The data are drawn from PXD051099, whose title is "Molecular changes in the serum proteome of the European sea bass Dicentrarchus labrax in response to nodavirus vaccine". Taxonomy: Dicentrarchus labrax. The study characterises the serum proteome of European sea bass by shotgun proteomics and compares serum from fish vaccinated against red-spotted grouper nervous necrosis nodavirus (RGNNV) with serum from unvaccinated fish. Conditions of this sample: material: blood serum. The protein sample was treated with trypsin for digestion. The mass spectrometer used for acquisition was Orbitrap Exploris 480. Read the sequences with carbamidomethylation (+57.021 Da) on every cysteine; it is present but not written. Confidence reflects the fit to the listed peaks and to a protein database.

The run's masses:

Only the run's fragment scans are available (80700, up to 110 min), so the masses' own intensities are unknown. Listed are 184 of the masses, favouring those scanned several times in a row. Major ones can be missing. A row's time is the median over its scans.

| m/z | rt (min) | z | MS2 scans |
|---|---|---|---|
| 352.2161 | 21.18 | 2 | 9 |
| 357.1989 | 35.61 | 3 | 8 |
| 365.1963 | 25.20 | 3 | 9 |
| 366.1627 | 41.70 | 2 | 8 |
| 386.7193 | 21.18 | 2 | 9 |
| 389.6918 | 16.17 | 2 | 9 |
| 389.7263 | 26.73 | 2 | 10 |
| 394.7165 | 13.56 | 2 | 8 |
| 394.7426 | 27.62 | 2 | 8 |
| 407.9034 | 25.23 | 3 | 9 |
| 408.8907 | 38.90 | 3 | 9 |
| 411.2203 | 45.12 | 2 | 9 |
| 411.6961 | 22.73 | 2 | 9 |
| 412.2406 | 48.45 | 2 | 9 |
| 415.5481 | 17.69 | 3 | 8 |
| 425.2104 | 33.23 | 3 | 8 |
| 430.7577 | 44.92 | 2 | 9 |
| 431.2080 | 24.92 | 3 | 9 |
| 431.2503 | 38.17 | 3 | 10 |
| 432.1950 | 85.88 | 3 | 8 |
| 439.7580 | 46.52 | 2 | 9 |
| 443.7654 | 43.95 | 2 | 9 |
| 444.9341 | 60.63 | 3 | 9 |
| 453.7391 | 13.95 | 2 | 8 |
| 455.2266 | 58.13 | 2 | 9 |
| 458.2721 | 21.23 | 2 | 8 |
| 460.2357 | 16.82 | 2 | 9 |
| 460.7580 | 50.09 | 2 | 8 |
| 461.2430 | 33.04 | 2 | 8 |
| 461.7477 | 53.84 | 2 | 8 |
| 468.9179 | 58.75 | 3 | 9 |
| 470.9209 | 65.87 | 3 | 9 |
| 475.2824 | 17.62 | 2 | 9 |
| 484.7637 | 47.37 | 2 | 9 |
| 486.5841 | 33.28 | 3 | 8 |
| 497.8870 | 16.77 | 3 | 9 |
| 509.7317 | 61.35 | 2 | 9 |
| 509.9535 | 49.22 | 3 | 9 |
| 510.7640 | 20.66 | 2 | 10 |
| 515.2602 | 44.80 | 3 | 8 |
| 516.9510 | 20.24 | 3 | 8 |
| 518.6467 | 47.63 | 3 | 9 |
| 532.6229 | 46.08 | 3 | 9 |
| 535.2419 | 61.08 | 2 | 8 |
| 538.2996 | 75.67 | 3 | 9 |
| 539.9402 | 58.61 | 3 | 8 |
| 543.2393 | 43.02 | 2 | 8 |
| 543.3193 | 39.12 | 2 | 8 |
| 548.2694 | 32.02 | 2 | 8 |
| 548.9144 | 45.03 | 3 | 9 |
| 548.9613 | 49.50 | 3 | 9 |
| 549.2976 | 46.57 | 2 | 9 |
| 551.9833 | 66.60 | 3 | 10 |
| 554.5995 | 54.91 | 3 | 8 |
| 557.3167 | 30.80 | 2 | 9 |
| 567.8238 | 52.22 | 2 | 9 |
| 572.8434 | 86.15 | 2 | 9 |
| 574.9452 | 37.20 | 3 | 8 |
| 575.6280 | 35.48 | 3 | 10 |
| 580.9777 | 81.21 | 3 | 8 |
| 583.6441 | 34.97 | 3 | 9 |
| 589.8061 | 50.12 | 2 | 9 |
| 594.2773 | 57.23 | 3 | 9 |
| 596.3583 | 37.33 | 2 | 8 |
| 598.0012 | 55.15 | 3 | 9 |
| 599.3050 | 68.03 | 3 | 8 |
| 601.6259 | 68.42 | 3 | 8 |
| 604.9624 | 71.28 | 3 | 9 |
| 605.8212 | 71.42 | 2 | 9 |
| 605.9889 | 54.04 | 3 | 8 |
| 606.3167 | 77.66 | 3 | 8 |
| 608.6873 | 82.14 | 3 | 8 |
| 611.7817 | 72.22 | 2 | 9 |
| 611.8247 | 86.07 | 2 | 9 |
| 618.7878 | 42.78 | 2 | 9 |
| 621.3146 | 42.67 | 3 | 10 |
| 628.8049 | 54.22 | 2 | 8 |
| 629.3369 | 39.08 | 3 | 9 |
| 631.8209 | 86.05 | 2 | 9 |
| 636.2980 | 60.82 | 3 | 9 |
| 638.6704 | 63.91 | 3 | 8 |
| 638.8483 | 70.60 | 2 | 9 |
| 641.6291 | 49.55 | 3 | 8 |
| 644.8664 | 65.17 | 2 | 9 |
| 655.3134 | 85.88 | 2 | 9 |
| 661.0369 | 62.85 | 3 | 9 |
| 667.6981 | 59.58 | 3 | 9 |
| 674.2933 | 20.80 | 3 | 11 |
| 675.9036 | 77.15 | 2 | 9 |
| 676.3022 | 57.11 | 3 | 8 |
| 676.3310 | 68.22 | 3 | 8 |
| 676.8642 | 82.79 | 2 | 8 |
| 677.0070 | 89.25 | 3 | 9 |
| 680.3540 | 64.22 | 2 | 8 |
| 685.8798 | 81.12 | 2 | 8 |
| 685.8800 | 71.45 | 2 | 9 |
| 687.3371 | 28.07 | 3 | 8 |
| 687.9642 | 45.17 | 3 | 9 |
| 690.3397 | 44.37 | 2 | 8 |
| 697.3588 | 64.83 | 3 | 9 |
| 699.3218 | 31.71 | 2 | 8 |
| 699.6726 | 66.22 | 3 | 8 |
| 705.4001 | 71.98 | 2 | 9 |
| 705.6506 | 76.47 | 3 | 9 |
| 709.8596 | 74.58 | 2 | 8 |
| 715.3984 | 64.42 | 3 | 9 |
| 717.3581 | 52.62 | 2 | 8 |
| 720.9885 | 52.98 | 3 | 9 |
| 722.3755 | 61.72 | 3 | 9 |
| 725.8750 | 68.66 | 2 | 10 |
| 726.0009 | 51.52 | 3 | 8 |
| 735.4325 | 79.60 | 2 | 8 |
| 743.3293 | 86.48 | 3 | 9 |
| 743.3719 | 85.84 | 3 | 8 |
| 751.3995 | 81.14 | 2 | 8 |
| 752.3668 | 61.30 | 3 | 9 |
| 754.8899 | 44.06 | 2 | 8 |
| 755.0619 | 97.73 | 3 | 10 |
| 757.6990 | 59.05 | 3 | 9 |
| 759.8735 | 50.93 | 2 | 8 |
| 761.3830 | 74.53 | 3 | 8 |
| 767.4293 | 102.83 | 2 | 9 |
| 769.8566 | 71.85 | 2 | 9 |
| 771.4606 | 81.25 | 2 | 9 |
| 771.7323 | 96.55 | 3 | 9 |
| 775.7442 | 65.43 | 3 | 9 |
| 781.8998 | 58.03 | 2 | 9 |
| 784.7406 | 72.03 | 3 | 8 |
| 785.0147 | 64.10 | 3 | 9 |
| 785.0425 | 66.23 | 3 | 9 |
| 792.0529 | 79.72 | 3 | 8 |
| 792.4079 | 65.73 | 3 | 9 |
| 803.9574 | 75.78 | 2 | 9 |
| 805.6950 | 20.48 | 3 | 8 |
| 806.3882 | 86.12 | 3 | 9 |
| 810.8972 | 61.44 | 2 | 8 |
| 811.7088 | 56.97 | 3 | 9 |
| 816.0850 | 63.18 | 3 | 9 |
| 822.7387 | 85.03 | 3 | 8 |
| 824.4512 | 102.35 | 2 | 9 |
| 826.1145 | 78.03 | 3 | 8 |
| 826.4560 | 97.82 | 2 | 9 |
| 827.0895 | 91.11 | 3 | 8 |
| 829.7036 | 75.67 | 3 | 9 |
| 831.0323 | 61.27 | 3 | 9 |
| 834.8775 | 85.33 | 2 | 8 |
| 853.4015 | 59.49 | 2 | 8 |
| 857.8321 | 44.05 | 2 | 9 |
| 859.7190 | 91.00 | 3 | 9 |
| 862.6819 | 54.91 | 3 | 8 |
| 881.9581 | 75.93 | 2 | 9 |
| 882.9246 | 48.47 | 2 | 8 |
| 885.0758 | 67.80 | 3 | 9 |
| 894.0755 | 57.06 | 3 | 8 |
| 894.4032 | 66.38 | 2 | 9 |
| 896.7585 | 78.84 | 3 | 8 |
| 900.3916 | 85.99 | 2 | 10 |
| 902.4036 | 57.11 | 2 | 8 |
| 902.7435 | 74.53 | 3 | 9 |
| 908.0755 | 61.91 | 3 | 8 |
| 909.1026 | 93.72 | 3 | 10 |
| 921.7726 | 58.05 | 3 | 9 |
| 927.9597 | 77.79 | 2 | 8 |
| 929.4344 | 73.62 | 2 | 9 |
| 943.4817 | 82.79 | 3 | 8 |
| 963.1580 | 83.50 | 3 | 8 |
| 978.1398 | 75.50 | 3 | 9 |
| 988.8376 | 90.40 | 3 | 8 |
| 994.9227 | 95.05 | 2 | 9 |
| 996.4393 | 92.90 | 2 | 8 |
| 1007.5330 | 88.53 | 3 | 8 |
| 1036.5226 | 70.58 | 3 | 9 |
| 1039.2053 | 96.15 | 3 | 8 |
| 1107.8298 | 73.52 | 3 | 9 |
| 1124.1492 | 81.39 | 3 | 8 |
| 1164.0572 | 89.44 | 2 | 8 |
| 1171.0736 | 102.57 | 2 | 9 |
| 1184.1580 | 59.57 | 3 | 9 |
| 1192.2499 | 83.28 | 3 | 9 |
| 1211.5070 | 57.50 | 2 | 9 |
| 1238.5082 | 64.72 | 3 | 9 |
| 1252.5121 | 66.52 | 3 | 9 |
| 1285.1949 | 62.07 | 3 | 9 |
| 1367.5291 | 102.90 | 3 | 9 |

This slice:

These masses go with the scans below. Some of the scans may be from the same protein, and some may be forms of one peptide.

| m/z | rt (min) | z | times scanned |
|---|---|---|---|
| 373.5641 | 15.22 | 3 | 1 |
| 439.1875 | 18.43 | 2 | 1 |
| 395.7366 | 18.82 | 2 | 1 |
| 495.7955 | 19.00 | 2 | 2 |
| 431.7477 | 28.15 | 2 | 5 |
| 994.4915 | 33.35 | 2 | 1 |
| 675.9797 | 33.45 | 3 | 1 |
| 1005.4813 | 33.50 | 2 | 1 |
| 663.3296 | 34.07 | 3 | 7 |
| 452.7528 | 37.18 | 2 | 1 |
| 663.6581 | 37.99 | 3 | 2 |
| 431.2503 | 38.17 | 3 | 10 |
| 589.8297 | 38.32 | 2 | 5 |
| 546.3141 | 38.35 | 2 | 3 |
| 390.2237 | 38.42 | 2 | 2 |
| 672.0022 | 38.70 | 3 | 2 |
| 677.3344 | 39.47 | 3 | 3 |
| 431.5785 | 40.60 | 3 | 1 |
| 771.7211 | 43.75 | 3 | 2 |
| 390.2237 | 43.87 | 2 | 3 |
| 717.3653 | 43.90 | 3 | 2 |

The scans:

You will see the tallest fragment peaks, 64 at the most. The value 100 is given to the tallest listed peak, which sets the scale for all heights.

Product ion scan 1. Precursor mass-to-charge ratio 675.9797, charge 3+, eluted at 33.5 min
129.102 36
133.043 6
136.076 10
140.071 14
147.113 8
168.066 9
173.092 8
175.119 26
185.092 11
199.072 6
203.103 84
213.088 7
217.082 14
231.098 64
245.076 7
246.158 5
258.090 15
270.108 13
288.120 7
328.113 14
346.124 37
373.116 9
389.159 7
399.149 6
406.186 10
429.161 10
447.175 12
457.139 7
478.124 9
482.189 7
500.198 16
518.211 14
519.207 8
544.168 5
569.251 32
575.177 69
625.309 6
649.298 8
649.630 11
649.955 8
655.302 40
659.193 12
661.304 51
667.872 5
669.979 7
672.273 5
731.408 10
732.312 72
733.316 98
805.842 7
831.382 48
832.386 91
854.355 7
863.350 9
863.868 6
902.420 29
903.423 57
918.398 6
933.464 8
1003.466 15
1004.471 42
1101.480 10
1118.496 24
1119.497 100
Likeliest peptide: KKDTPLPCDSDENISIR with a calcium ion in place of two protons (+37.947 Da); the site is not settled, 40%; another sequence or form, 60%
From: Alpha-2-macroglobulin (LOC127362165, A0A8P4G730), if the peptide is right
Annotation: 175.119: y1; 731.408: y6; 933.464: y8; 129.102: b2++; 669.979: parent-H2O+++; 133.043: immonium C(cam)

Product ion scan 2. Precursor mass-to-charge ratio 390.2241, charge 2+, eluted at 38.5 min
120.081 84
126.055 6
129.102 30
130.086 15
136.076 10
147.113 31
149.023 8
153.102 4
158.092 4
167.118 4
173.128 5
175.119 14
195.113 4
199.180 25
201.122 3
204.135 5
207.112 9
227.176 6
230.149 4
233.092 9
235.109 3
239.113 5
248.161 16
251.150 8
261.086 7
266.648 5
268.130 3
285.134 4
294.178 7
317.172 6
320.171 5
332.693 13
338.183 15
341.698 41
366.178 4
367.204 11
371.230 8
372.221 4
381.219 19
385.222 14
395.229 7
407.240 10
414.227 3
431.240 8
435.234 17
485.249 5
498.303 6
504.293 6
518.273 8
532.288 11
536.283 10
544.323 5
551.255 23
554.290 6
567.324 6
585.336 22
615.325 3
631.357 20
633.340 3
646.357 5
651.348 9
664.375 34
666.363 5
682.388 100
Likeliest peptide: PPSLHTK, 99%
From: Alpha-2-macroglobulin (LOC127362165, A0A8P4G730)
Annotation: 147.113: y1; 248.161: y2; 385.222: y3; 498.303: y4; 585.336: y5; 682.388: y6; 341.698: y6++; 195.113: b2; 395.229: b4; 532.288: b5; 266.648: b5++; 633.340: b6; 317.172: b6++; 129.102: y1-H2O; 130.086: y1-NH3; 230.149: y2-H2O; 567.324: y5-H2O; 664.375: y6-H2O; 332.693: y6-H2O++; 615.325: b6-H2O; 167.118: a2; 504.293: a5; 381.219: parent-H2O++; 173.128: internal SL-CO; 201.122: internal SL; 239.113: internal HT; 251.150: internal LH; 320.171: internal SLH-H2O; 338.183: internal SLH; 435.234: internal PSLH; 536.283: internal PSLHT

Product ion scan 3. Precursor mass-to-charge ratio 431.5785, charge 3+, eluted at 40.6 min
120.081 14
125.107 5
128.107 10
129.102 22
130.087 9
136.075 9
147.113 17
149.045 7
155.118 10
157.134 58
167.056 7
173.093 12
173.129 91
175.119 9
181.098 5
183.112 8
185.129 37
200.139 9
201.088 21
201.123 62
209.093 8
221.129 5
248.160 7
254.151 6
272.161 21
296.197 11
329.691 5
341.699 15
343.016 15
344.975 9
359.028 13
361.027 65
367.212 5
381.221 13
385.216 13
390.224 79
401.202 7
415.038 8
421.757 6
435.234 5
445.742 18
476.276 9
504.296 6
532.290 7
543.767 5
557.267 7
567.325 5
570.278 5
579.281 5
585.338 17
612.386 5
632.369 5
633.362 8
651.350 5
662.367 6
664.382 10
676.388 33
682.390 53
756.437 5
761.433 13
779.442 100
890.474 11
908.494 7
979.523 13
Compared with scan 2, the neutral mass is about 513.28 Da heavier. The peaks in common include that scan's y1, y2, y3, y5, y6 and y6++.
Likeliest peptide: LSLAQ(+0.98)PPSLHTK, 99%
From: Alpha-2-macroglobulin (LOC127362165, A0A8P4G730)
Annotation: 147.113: y1; 248.160: y2; 385.216: y3; 585.338: y5; 682.390: y6; 341.699: y6++; 779.442: y7; 390.224: y7++; 979.523: y9; 201.123: b2; 129.102: y1-H2O; 130.087: y1-NH3; 367.212: y3-H2O; 567.325: y5-H2O; 664.382: y6-H2O; 761.433: y7-H2O; 381.221: y7-H2O++; 890.474: y8-H2O; 445.742: y8-H2O++; 183.112: b2-H2O; 296.197: b3-H2O; 173.129: a2; 157.134: internal LA-CO; 173.093: internal AQ(+0.98)-CO; 185.129: internal LA; 201.088: internal AQ(+0.98); 254.151: internal SLA-H2O; 272.161: internal SLA; 401.202: internal SLAQ(+0.98); 435.234: internal PSLH; 532.290: internal PPSLH

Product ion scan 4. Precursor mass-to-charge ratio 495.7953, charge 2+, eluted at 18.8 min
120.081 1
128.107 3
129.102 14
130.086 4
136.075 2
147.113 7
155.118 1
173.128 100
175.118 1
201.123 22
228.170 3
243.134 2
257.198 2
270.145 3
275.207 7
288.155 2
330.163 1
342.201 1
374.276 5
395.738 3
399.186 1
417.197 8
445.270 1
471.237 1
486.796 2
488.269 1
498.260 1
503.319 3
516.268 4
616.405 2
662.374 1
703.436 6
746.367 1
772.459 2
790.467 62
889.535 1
Likeliest peptide: TVSSLEVKK, 99%
From: Alpha-2-macroglobulin (LOC127362165, A0A8P4G730)
Annotation: 147.113: y1; 275.207: y2; 374.276: y3; 503.319: y4; 616.405: y5; 703.436: y6; 790.467: y7; 395.738: y7++; 889.535: y8; 445.270: y8++; 201.123: b2; 288.155: b3; 488.269: b5; 129.102: y1-H2O; 130.086: y1-NH3; 257.198: y2-H2O; 772.459: y7-H2O; 270.145: b3-H2O; 173.128: a2; 228.170: internal VK; 243.134: internal LE; 330.163: internal SLE; 342.201: internal LEV; 417.197: internal SSLE

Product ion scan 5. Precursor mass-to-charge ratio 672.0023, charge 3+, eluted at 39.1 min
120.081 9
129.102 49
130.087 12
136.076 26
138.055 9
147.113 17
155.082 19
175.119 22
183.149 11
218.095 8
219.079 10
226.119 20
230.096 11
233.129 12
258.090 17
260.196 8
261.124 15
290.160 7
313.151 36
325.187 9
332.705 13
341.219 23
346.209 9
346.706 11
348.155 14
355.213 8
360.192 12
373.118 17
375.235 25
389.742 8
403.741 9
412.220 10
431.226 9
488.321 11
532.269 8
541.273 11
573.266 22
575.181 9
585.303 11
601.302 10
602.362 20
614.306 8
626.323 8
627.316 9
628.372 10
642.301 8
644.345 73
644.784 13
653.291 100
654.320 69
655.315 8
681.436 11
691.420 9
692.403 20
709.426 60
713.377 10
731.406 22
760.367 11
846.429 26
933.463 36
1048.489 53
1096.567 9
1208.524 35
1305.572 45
Likeliest peptide: (+26.02)-KKDTPLPCDSDENISIR, 30%; another sequence or form, 70%
From: Alpha-2-macroglobulin (LOC127362165, A0A8P4G730), if the peptide is right
Annotation: 175.119: y1; 375.235: y3; 488.321: y4; 602.362: y5; 731.406: y6; 846.429: y7; 933.463: y8; 1048.489: y9; 1208.524: y10; 1305.572: y11; 653.291: y11++; 709.426: b6; 355.213: b6++; 403.741: b7++; 541.273: b9++; 642.301: b11++; 644.784: y11-NH3++; 290.160: b5-NH3++; 691.420: b6-H2O; 692.403: b6-NH3; 346.209: b6-H2O++; 346.706: b6-NH3++; 532.269: b9-H2O++; 230.096: internal PC-CO; 258.090: internal PC; 373.118: internal PCD; 575.181: internal PCDSD

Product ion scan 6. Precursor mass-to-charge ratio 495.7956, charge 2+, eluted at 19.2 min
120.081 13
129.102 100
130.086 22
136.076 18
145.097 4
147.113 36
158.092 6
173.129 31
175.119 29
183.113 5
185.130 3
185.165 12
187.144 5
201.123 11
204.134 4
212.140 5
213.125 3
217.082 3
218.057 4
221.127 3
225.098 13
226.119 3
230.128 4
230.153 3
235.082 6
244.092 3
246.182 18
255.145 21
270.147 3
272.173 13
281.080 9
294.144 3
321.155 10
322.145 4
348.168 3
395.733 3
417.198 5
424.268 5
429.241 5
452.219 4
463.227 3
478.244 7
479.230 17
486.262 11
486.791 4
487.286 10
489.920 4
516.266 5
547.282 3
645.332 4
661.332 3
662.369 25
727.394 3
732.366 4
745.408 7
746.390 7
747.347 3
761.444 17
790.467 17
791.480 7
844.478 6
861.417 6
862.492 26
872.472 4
Likeliest peptide: KTVSSLEVK, 99%
From: Alpha-2-macroglobulin (LOC127362165, A0A8P4G730)
Annotation: 147.113: y1; 246.182: y2; 662.369: y6; 761.444: y7; 862.492: y8; 230.153: b2; 745.408: b7; 844.478: b8; 129.102: y1-H2O; 130.086: y1-NH3; 212.140: b2-H2O; 213.125: b2-NH3; 486.262: b5-NH3; 727.394: b7-H2O; 486.791: parent-H2O++; 487.286: parent-NH3++; 417.198: internal SSLE

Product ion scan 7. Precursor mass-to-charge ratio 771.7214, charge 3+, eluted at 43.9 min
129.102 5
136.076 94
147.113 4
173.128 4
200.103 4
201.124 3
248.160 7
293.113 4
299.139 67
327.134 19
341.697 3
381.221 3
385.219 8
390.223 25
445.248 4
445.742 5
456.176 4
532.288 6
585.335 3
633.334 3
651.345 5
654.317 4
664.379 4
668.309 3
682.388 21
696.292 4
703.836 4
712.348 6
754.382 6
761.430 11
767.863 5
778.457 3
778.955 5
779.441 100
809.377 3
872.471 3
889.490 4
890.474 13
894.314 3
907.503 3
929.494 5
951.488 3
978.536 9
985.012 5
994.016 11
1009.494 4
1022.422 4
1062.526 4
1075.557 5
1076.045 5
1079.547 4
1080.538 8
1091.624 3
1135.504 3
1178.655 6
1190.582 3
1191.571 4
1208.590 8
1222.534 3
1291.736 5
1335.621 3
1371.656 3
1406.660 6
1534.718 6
Against scan 2, this peptide measures about 1533.71 Da heavier. Shared peaks include that scan's y1, y2, y3, y5, y6 and y6++.
Likeliest peptide: YYEDADHKLSLAQPPSLHTK, 99%
From: Alpha-2-macroglobulin (LOC127362165, A0A8P4G730)
Annotation: 147.113: y1; 248.160: y2; 385.219: y3; 585.335: y5; 682.388: y6; 341.697: y6++; 779.441: y7; 390.223: y7++; 907.503: y8; 978.536: y9; 1091.624: y10; 1178.655: y11; 1291.736: y12; 778.955: y14++; 929.494: y17++; 994.016: y18++; 1075.557: y19++; 327.134: b2; 456.176: b3; 1022.422: b8; 1135.504: b9; 1222.534: b10; 1335.621: b11; 668.309: b11++; 1406.660: b12; 703.836: b12++; 1534.718: b13; 767.863: b13++; 129.102: y1-H2O; 664.379: y6-H2O; 761.430: y7-H2O; 381.221: y7-H2O++; 889.490: y8-H2O; 890.474: y8-NH3; 445.248: y8-H2O++; 445.742: y8-NH3++; 985.012: y18-H2O++; 299.139: a2; 173.128: internal LS-CO; 200.103: internal AQ; 201.124: internal LS; 293.113: internal YE; 532.288: internal PPSLH; 633.334: internal PPSLHT; 136.076: immonium Y

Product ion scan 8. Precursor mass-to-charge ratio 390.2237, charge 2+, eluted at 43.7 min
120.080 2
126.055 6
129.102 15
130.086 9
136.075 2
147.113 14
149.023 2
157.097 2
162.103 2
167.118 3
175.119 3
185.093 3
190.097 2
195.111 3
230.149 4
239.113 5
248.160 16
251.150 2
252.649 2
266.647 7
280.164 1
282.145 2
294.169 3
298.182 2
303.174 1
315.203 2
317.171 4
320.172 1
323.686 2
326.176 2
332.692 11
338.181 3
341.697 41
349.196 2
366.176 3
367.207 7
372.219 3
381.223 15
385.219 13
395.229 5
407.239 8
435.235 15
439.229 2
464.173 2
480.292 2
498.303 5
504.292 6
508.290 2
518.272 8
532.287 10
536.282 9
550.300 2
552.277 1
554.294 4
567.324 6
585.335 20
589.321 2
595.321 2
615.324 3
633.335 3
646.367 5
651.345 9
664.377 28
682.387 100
The same precursor as scan 2, but 5 min later. Recurring here: scan 2's b6++, y1, y2, y3, y4, y5, y6 and y6++.
Likeliest peptide: PPSLHTK, 99%
From: Alpha-2-macroglobulin (LOC127362165, A0A8P4G730)
Annotation: 147.113: y1; 248.160: y2; 385.219: y3; 498.303: y4; 585.335: y5; 682.387: y6; 341.697: y6++; 195.111: b2; 282.145: b3; 395.229: b4; 532.287: b5; 266.647: b5++; 633.335: b6; 317.171: b6++; 129.102: y1-H2O; 130.086: y1-NH3; 230.149: y2-H2O; 367.207: y3-H2O; 480.292: y4-H2O; 567.324: y5-H2O; 664.377: y6-H2O; 332.692: y6-H2O++; 615.324: b6-H2O; 167.118: a2; 504.292: a5; 381.223: parent-H2O++; 157.097: internal PS-CO; 185.093: internal PS; 239.113: internal HT; 251.150: internal LH; 320.172: internal SLH-H2O; 338.181: internal SLH; 435.235: internal PSLH; 439.229: internal SLHT; 536.282: internal PSLHT

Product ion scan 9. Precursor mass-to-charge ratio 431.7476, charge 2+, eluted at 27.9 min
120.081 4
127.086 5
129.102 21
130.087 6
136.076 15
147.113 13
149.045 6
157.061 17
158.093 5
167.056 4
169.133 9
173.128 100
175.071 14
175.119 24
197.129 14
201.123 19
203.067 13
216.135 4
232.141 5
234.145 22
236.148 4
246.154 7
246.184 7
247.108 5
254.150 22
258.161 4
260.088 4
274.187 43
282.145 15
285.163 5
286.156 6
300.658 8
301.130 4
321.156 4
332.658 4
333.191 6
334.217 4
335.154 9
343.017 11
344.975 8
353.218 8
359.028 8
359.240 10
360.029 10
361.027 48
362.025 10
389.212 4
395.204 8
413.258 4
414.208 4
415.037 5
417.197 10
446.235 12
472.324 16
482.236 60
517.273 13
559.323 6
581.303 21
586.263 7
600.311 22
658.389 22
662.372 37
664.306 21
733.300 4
Relative to scan 4, the neutral mass is about 128.10 Da lighter. Shared peaks include scan 4's b2 and y1. Moved by the same mass: that scan's y3 to 246.184 (y2 here), y7 to 662.372 (y6 here).
Likeliest peptide: TVSSLEVK, 85%; another sequence or form, 15%
From: Alpha-2-macroglobulin (LOC127362165, A0A8P4G730)
Annotation: 147.113: y1; 246.184: y2; 662.372: y6; 201.123: b2; 129.102: y1-H2O; 130.087: y1-NH3; 236.148: y4-NH3++; 173.128: a2; 417.197: internal SSLE

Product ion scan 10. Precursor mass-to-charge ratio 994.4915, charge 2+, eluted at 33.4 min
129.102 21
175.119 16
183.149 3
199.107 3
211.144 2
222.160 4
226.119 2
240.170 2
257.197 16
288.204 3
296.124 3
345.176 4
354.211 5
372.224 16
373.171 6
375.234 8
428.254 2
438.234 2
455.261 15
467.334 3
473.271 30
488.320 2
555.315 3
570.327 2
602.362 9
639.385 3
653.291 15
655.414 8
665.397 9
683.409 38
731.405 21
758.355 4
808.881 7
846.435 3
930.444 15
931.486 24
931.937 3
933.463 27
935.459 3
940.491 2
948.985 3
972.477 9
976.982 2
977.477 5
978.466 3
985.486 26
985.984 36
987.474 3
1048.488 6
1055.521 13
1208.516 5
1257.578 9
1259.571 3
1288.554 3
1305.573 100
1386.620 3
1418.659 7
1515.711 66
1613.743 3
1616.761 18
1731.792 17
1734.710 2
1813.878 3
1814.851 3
Likeliest peptide: KKDTPLPCDSDENISIR, 99%
From: Alpha-2-macroglobulin (LOC127362165, A0A8P4G730)
Annotation: 175.119: y1; 288.204: y2; 375.234: y3; 488.320: y4; 602.362: y5; 731.405: y6; 846.435: y7; 933.463: y8; 1048.488: y9; 1208.516: y10; 1305.573: y11; 653.291: y11++; 1418.659: y12; 1515.711: y13; 758.355: y13++; 1616.761: y14; 808.881: y14++; 1731.792: y15; 930.444: y16++; 257.197: b2; 372.224: b3; 473.271: b4; 570.327: b5; 683.409: b6; 940.491: b8; 1055.521: b9; 1257.578: b11; 1386.620: b12; 1613.743: b14; 1813.878: b16; 1288.554: y11-NH3; 240.170: b2-NH3; 354.211: b3-H2O; 455.261: b4-H2O; 665.397: b6-H2O; 655.414: a6; 985.486: parent-H2O++; 985.984: parent-NH3++; 183.149: internal PL-CO; 199.107: internal TP; 211.144: internal PL; 345.176: internal KDT

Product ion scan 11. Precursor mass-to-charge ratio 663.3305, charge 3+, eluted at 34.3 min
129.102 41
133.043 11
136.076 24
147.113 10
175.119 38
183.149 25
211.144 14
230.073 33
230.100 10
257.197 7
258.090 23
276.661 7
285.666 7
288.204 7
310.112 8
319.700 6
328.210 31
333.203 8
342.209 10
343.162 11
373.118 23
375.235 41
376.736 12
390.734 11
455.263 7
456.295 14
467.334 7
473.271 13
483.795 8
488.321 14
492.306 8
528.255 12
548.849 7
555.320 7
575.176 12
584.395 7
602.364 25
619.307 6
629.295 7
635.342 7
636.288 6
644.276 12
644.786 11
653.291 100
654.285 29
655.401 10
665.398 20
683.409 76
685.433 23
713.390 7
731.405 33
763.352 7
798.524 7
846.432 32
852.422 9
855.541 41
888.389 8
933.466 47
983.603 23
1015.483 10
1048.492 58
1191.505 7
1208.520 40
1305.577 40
The same neutral mass as scan 10, in a different charge state. Recurring here: that scan's y5, y6, y7, y8, y9, y10, y11 and y11++.
Likeliest peptide: KKDTPLPCDSDENISIR, 99%
From: Alpha-2-macroglobulin (LOC127362165, A0A8P4G730)
Annotation: 175.119: y1; 288.204: y2; 375.235: y3; 488.321: y4; 602.364: y5; 731.405: y6; 846.432: y7; 933.466: y8; 1048.492: y9; 1208.520: y10; 1305.577: y11; 653.291: y11++; 257.197: b2; 129.102: b2++; 473.271: b4; 285.666: b5++; 683.409: b6; 342.209: b6++; 390.734: b7++; 629.295: b11++; 713.390: y6-H2O; 1191.505: y10-NH3; 455.263: b4-H2O; 276.661: b5-H2O++; 665.398: b6-H2O; 333.203: b6-H2O++; 183.149: internal PL-CO; 211.144: internal PL; 258.090: internal PC; 373.118: internal PCD; 575.176: internal PCDSD; 133.043: immonium C(cam)

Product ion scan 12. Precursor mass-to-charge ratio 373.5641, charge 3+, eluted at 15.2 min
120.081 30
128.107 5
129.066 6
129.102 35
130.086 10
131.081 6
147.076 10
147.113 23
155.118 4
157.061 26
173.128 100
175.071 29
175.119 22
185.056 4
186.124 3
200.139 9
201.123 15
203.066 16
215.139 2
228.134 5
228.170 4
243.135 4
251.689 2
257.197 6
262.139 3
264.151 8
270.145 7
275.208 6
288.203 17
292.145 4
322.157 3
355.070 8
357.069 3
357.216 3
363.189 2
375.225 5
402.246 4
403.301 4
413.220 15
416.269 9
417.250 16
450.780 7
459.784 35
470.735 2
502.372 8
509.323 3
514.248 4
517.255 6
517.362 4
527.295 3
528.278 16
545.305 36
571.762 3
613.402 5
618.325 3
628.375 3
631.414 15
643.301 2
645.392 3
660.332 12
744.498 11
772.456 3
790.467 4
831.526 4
Compared with scan 4, the neutral mass is about 128.09 Da heavier. Shared peaks include that scan's b2, y1 and y2. Shifted by that mass, divided by the ion's charge: that scan's y3 to 502.372 (y4 here), y4 to 631.414 (y5 here), y5 to 744.498 (y6 here), y6 to 831.526 (y7 here), y7++ to 459.784 (y8++ here).
Likeliest peptide: TVSSLEVKKK, 99%
From: Alpha-2-macroglobulin (LOC127362165, A0A8P4G730)
Annotation: 147.113: y1; 275.208: y2; 403.301: y3; 502.372: y4; 251.689: y4++; 631.414: y5; 744.498: y6; 831.526: y7; 416.269: y7++; 459.784: y8++; 509.323: y9++; 201.123: b2; 129.102: y1-H2O; 130.086: y1-NH3; 257.197: y2-H2O; 613.402: y5-H2O; 450.780: y8-H2O++; 270.145: b3-H2O; 173.128: a2; 357.216: internal EVK

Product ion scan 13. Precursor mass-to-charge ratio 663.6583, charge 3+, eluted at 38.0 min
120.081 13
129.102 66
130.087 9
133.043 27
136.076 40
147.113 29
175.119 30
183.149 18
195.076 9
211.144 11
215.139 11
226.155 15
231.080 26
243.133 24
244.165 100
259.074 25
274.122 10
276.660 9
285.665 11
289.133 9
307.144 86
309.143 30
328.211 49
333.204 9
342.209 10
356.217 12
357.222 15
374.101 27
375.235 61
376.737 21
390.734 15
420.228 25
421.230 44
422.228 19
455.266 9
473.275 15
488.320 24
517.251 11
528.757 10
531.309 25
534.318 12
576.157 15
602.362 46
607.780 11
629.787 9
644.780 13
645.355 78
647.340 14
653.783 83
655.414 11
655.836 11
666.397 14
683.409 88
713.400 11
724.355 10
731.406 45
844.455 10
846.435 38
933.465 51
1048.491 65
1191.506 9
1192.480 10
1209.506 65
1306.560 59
Likeliest peptide: no confident match

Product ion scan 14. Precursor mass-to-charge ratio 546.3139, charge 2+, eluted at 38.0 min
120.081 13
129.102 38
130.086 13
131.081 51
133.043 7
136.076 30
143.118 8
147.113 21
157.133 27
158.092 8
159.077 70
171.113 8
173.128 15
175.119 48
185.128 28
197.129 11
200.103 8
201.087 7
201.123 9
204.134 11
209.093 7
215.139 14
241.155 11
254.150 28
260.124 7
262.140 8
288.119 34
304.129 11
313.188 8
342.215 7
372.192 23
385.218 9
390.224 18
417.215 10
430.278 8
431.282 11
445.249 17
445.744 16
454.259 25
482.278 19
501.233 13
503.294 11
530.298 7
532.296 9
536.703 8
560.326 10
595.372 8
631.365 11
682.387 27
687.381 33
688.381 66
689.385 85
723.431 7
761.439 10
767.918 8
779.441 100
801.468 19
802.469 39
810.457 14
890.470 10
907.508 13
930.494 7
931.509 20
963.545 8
Relative to scan 2, this peptide measures about 312.18 Da heavier. Shared peaks include that scan's y1, y3 and y6.
Likeliest peptide: LAQPPSLHTK, 99%
From: Alpha-2-macroglobulin (LOC127362165, A0A8P4G730)
Annotation: 147.113: y1; 385.218: y3; 682.387: y6; 779.441: y7; 390.224: y7++; 907.508: y8; 454.259: y8++; 185.128: b2; 313.188: b3; 129.102: y1-H2O; 130.086: y1-NH3; 761.439: y7-H2O; 890.470: y8-NH3; 445.249: y8-H2O++; 445.744: y8-NH3++; 157.133: a2

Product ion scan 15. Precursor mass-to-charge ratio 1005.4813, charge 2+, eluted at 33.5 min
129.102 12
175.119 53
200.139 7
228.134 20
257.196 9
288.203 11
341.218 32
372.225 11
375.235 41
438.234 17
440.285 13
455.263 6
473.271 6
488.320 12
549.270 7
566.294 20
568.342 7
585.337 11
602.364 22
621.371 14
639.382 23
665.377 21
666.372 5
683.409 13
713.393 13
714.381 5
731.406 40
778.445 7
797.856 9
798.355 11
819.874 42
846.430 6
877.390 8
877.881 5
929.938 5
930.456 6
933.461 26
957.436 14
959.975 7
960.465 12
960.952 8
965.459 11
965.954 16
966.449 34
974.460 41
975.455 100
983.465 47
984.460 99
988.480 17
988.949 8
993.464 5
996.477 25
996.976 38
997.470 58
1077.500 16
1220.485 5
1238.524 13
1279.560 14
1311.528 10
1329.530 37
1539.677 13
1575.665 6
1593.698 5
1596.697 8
Against scan 11, this peptide measures about 21.98 Da heavier. The peaks in common include scan 11's y1, y2, y3, y4, y5, y6, y7 and y8.
Likeliest peptide: KKDTPLPCDSDENISIR, carrying a sodium ion in place of a proton (+21.982 Da) at an undetermined site, 90%
From: Alpha-2-macroglobulin (LOC127362165, A0A8P4G730)
Annotation: 175.119: y1; 288.203: y2; 375.235: y3; 488.320: y4; 602.364: y5; 731.406: y6; 846.430: y7; 933.461: y8; 819.874: y14++; 877.390: y15++; 257.196: b2; 372.225: b3; 473.271: b4; 683.409: b6; 1077.500: b9; 1279.560: b11; 585.337: y5-NH3; 713.393: y6-H2O; 714.381: y6-NH3; 455.263: b4-H2O; 996.477: parent-H2O++; 996.976: parent-NH3++; 997.470: parent-NH3++ isotope

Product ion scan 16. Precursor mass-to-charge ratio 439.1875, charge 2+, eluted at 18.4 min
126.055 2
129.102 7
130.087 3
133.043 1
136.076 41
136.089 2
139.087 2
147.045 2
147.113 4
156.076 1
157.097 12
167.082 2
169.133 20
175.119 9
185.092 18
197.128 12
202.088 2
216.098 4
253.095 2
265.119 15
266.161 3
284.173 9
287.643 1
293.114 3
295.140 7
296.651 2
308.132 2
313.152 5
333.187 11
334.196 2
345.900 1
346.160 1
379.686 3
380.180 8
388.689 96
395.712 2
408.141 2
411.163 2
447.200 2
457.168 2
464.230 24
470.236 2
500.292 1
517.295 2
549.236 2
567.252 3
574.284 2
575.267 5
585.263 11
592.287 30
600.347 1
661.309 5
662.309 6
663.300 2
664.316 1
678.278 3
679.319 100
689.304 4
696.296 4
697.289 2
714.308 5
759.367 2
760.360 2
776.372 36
Likeliest peptide: YEDADHK, 80%; another sequence or form, 20%
From: Alpha-2-macroglobulin (LOC127362165, A0A8P4G730), if the peptide is right
Annotation: 147.113: y1; 284.173: y2; 470.236: y4; 585.263: y5; 714.308: y6; 293.114: b2; 408.141: b3; 129.102: y1-H2O; 130.087: y1-NH3; 266.161: y2-H2O; 567.252: y5-H2O; 696.296: y6-H2O; 265.119: a2; 136.076: immonium Y

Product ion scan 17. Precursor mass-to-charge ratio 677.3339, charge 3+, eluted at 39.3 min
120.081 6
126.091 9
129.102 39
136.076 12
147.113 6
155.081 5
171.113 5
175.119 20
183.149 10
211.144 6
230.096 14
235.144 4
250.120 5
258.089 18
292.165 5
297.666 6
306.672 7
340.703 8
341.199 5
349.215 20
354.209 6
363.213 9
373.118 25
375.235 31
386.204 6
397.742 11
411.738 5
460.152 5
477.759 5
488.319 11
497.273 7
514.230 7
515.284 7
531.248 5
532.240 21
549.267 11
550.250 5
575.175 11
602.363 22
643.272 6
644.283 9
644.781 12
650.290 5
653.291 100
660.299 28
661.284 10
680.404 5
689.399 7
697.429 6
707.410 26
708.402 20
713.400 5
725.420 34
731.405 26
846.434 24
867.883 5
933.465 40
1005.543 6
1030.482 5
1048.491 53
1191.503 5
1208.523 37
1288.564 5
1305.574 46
Against scan 11, this peptide measures about 42.01 Da heavier. Recurring here: that scan's y5, y6, y7, y8, y9, y10, y11 and y11++. Shifted by that mass, divided by the ion's charge: scan 11's b4 to 515.284, b5++ to 306.672, b6 to 725.420, b6++ to 363.213, b7++ to 411.738.
Likeliest peptide: (+42.01)-KKDTPLPCDSDENISIR, 85%; another sequence or form, 15%
From: Alpha-2-macroglobulin (LOC127362165, A0A8P4G730)
Annotation: 175.119: y1; 375.235: y3; 488.319: y4; 602.363: y5; 731.405: y6; 846.434: y7; 933.465: y8; 1048.491: y9; 1208.523: y10; 1305.574: y11; 653.291: y11++; 171.113: b1; 515.284: b4; 306.672: b5++; 725.420: b6; 363.213: b6++; 411.738: b7++; 549.267: b9++; 713.400: y6-H2O; 1030.482: y9-H2O; 1191.503: y10-NH3; 644.283: y11-H2O++; 644.781: y11-NH3++; 497.273: b4-H2O; 297.666: b5-H2O++; 707.410: b6-H2O; 354.209: b6-H2O++; 697.429: a6; 183.149: internal PL-CO; 211.144: internal PL; 230.096: internal PC-CO; 258.089: internal PC; 373.118: internal PCD; 460.152: internal PCDS; 575.175: internal PCDSD

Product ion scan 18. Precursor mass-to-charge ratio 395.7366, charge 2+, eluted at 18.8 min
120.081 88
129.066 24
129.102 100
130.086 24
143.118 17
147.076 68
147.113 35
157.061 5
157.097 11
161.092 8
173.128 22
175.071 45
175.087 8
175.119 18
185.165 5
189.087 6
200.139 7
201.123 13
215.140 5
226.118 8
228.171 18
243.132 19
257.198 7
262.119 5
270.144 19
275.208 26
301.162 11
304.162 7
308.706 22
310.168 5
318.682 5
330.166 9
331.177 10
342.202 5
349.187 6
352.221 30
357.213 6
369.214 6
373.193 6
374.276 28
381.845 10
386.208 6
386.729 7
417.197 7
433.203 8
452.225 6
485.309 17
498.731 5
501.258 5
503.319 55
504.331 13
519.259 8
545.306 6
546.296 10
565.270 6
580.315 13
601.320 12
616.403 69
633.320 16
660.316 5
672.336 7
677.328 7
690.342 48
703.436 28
Relative to scan 4, the neutral mass is about 200.12 Da lighter. Recurring here: that scan's y1, y2, y3, y4, y5 and y6.
Likeliest peptide: SSLEVKK, 99%
From: Alpha-2-macroglobulin (LOC127362165, A0A8P4G730)
Annotation: 147.113: y1; 275.208: y2; 374.276: y3; 503.319: y4; 616.403: y5; 308.706: y5++; 703.436: y6; 352.221: y6++; 175.071: b2; 417.197: b4; 129.102: y1-H2O; 130.086: y1-NH3; 257.198: y2-H2O; 485.309: y4-H2O; 157.061: b2-H2O; 270.144: b3-H2O; 147.076: a2; 386.729: parent-H2O++; 173.128: internal SL-CO; 201.123: internal SL; 215.140: internal LE-CO; 228.171: internal VK; 243.132: internal LE; 330.166: internal SLE; 342.202: internal LEV; 357.213: internal EVK

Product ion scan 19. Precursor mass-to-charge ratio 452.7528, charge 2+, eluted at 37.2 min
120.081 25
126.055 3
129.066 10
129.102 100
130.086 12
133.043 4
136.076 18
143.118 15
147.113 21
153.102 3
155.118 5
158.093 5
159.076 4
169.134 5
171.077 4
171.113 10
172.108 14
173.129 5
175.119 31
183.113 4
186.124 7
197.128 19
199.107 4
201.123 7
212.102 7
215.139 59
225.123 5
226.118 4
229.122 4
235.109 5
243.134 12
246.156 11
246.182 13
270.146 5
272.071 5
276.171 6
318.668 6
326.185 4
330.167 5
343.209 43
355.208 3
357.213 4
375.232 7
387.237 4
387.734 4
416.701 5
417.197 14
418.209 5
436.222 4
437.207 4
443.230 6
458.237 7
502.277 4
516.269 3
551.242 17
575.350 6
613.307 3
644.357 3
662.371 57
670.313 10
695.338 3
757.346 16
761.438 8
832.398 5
Against scan 9, the neutral mass is about 42.01 Da heavier. The peaks in common include scan 9's y1, y2 and y6. Shifted by that mass: scan 9's b2 to 243.134.
Likeliest peptide: (+42.01)-TVSSLEVK, 90%
From: Alpha-2-macroglobulin (LOC127362165, A0A8P4G730)
Annotation: 147.113: y1; 246.182: y2; 662.371: y6; 761.438: y7; 243.134: b2; 330.167: b3; 417.197: b4; 129.102: y1-H2O; 130.086: y1-NH3; 357.213: y3-H2O; 644.357: y6-H2O; 225.123: b2-H2O; 215.139: a2

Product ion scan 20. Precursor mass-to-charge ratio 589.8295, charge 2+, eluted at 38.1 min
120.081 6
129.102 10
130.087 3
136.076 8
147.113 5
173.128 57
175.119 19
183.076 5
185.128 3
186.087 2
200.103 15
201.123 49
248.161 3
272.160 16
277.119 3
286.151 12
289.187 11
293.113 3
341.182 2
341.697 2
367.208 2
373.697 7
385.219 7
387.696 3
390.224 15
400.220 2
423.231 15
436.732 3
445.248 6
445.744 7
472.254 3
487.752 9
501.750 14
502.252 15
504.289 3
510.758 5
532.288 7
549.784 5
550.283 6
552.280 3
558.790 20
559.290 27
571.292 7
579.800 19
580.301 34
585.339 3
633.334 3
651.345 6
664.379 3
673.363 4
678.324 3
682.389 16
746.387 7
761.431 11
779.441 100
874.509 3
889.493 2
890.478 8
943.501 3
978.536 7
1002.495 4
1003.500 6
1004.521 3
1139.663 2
Compared with scan 14, this peptide measures about 87.03 Da heavier. The peaks in common include scan 14's y1, y3, y6, y7 and y7++. Moved by the same mass: that scan's b2 to 272.160 (b3 here), b3 to 400.220 (b4 here).
Likeliest peptide: SLAQPPSLHTK, 99%
From: Alpha-2-macroglobulin (LOC127362165, A0A8P4G730)
Annotation: 147.113: y1; 248.161: y2; 385.219: y3; 585.339: y5; 682.389: y6; 341.697: y6++; 779.441: y7; 390.224: y7++; 978.536: y9; 201.123: b2; 272.160: b3; 400.220: b4; 129.102: y1-H2O; 130.087: y1-NH3; 367.208: y3-H2O; 664.379: y6-H2O; 761.431: y7-H2O; 889.493: y8-H2O; 890.478: y8-NH3; 445.248: y8-H2O++; 445.744: y8-NH3++; 173.128: a2; 185.128: internal LA; 200.103: internal AQ; 532.288: internal PPSLH; 633.334: internal PPSLHT

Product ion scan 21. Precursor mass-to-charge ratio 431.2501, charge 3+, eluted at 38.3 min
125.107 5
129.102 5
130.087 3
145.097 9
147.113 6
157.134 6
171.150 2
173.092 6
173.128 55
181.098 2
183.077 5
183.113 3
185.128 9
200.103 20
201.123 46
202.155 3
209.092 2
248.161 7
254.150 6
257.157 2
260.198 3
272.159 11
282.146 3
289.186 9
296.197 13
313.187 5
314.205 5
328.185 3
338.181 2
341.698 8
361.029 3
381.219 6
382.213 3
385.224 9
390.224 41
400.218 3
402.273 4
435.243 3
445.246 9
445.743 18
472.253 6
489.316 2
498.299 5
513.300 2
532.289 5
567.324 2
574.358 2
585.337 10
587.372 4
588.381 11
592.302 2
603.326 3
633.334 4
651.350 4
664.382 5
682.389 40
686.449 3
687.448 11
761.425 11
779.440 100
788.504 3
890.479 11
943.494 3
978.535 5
Relative to scan 3, the neutral mass is about 0.99 Da lighter. Recurring here: that scan's y1, y2, y3, y5, y6, y6++, y7 and y7++. Moved by the same mass: that scan's y9 to 978.535.
Likeliest peptide: LSLAQPPSLHTK, 99%
From: Alpha-2-macroglobulin (LOC127362165, A0A8P4G730)
Annotation: 147.113: y1; 248.161: y2; 385.224: y3; 498.299: y4; 585.337: y5; 682.389: y6; 341.698: y6++; 779.440: y7; 390.224: y7++; 978.535: y9; 201.123: b2; 314.205: b3; 513.300: b5; 129.102: y1-H2O; 130.087: y1-NH3; 567.324: y5-H2O; 664.382: y6-H2O; 761.425: y7-H2O; 381.219: y7-H2O++; 890.479: y8-NH3; 445.246: y8-H2O++; 445.743: y8-NH3++; 183.113: b2-H2O; 296.197: b3-H2O; 173.128: a2; 157.134: internal LA-CO; 185.128: internal LA; 200.103: internal AQ; 254.150: internal SLA-H2O; 272.159: internal SLA; 282.146: internal PPS; 313.187: internal LAQ; 338.181: internal SLH; 400.218: internal SLAQ; 532.289: internal PPSLH; 633.334: internal PPSLHT

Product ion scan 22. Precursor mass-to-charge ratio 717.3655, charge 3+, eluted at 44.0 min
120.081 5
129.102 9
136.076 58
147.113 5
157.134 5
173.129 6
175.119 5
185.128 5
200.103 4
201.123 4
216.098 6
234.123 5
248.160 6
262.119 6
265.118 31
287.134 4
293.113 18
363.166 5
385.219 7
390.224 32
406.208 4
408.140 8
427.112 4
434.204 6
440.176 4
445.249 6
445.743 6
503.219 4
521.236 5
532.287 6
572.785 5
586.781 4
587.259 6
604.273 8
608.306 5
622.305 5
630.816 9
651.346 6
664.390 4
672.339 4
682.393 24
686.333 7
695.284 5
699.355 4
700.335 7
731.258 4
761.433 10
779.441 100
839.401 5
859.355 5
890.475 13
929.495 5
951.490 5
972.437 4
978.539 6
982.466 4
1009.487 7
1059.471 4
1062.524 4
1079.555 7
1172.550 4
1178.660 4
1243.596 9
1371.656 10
Relative to scan 7, this peptide measures about 163.07 Da lighter. Recurring here: scan 7's y2, y3, y6, y7, y7++, y9, y11 and y17++. Shifted by that mass: scan 7's b3 to 293.113 (b2 here), b8 to 859.355 (b7 here), b9 to 972.437 (b8 here), b10 to 1059.471 (b9 here), b11 to 1172.550 (b10 here).
Likeliest peptide: YEDADHKLSLAQPPSLHTK, 99%
From: Alpha-2-macroglobulin (LOC127362165, A0A8P4G730)
Annotation: 147.113: y1; 248.160: y2; 385.219: y3; 682.393: y6; 779.441: y7; 390.224: y7++; 978.539: y9; 1178.660: y11; 929.495: y17++; 293.113: b2; 408.140: b3; 731.258: b6; 859.355: b7; 972.437: b8; 1059.471: b9; 1172.550: b10; 586.781: b10++; 1243.596: b11; 622.305: b11++; 1371.656: b12; 686.333: b12++; 129.102: y1-H2O; 761.433: y7-H2O; 890.475: y8-NH3; 445.249: y8-H2O++; 445.743: y8-NH3++; 521.236: b9-H2O++; 265.118: a2; 157.134: internal LA-CO; 173.129: internal LS-CO; 185.128: internal LA; 200.103: internal AQ; 201.123: internal LS; 532.287: internal PPSLH; 136.076: immonium Y

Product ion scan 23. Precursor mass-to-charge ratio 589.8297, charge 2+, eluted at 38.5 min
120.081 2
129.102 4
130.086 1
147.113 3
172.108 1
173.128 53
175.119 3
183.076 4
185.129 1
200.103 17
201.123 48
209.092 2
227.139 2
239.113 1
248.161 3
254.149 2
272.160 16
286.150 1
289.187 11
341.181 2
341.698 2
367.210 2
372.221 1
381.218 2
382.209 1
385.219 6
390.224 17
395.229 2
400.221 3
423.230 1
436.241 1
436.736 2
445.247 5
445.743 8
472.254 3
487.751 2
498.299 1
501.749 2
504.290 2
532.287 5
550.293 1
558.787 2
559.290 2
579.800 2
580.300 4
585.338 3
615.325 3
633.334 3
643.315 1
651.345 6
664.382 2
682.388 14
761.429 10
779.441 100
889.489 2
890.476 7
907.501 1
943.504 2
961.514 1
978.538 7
The same precursor as scan 20 and at about the same time. Shared peaks include that scan's y2, y3, y5, y6, y6++, y7, y7++ and y9.
Likeliest peptide: SLAQPPSLHTK, 99%
From: Alpha-2-macroglobulin (LOC127362165, A0A8P4G730)
Annotation: 147.113: y1; 248.161: y2; 385.219: y3; 498.299: y4; 585.338: y5; 682.388: y6; 341.698: y6++; 779.441: y7; 390.224: y7++; 907.501: y8; 978.538: y9; 201.123: b2; 272.160: b3; 400.221: b4; 129.102: y1-H2O; 130.086: y1-NH3; 367.210: y3-H2O; 664.382: y6-H2O; 761.429: y7-H2O; 381.218: y7-H2O++; 889.489: y8-H2O; 890.476: y8-NH3; 445.247: y8-H2O++; 445.743: y8-NH3++; 961.514: y9-NH3; 254.149: b3-H2O; 382.209: b4-H2O; 173.128: a2; 372.221: a4; 172.108: internal AQ-CO; 185.129: internal LA; 200.103: internal AQ; 239.113: internal HT; 395.229: internal PPSL; 532.287: internal PPSLH; 633.334: internal PPSLHT

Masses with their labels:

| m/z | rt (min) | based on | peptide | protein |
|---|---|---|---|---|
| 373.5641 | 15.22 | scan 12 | TVSSLEVKKK | Alpha-2-macroglobulin (A0A8P4G730) |
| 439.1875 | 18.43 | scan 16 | YEDADHK (uncertain) | Alpha-2-macroglobulin (A0A8P4G730), if the peptide is right |
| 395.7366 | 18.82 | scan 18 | SSLEVKK | Alpha-2-macroglobulin (A0A8P4G730) |
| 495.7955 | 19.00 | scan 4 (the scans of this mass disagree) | TVSSLEVKK | Alpha-2-macroglobulin (A0A8P4G730) |
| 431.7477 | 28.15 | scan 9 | TVSSLEVK | Alpha-2-macroglobulin (A0A8P4G730) |
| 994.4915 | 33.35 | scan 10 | KKDTPLPCDSDENISIR | Alpha-2-macroglobulin (A0A8P4G730) |
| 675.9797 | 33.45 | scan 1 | KKDTPLPCDSDENISIR + a calcium ion in place of two protons (+37.947 Da) (site open) (only a guess) | Alpha-2-macroglobulin (A0A8P4G730), if the peptide is right |
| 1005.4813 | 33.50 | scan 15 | KKDTPLPCDSDENISIR, carrying a sodium ion in place of a proton (+21.982 Da) at an undetermined site | Alpha-2-macroglobulin (A0A8P4G730) |
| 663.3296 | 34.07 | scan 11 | KKDTPLPCDSDENISIR | Alpha-2-macroglobulin (A0A8P4G730) |
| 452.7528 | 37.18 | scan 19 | (+42.01)-TVSSLEVK | Alpha-2-macroglobulin (A0A8P4G730) |
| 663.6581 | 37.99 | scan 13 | no label | - |
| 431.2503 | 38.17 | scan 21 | LSLAQPPSLHTK | Alpha-2-macroglobulin (A0A8P4G730) |
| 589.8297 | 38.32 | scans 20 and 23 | SLAQPPSLHTK | Alpha-2-macroglobulin (A0A8P4G730) |
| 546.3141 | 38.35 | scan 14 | LAQPPSLHTK | Alpha-2-macroglobulin (A0A8P4G730) |
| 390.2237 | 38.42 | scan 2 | PPSLHTK | Alpha-2-macroglobulin (A0A8P4G730) |
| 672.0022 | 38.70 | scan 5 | (+26.02)-KKDTPLPCDSDENISIR (only a guess) | Alpha-2-macroglobulin (A0A8P4G730), if the peptide is right |
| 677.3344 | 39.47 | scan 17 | (+42.01)-KKDTPLPCDSDENISIR | Alpha-2-macroglobulin (A0A8P4G730) |
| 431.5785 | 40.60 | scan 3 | LSLAQ(+0.98)PPSLHTK | Alpha-2-macroglobulin (A0A8P4G730) |
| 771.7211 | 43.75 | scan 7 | YYEDADHKLSLAQPPSLHTK | Alpha-2-macroglobulin (A0A8P4G730) |
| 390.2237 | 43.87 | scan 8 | PPSLHTK | Alpha-2-macroglobulin (A0A8P4G730) |
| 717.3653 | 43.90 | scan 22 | YEDADHKLSLAQPPSLHTK | Alpha-2-macroglobulin (A0A8P4G730) |

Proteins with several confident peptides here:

- Scans 2, 3, 4, 6, 7, 8, 9, 10, 11, 12, 14, 15, 17, 18, 19, 20, 21, 22 and 23: 12 peptides of Alpha-2-macroglobulin (LOC127362165, A0A8P4G730). These scans cover residues 448-492 of its 1460 residues. Scans 1, 5 and 16 may belong here too.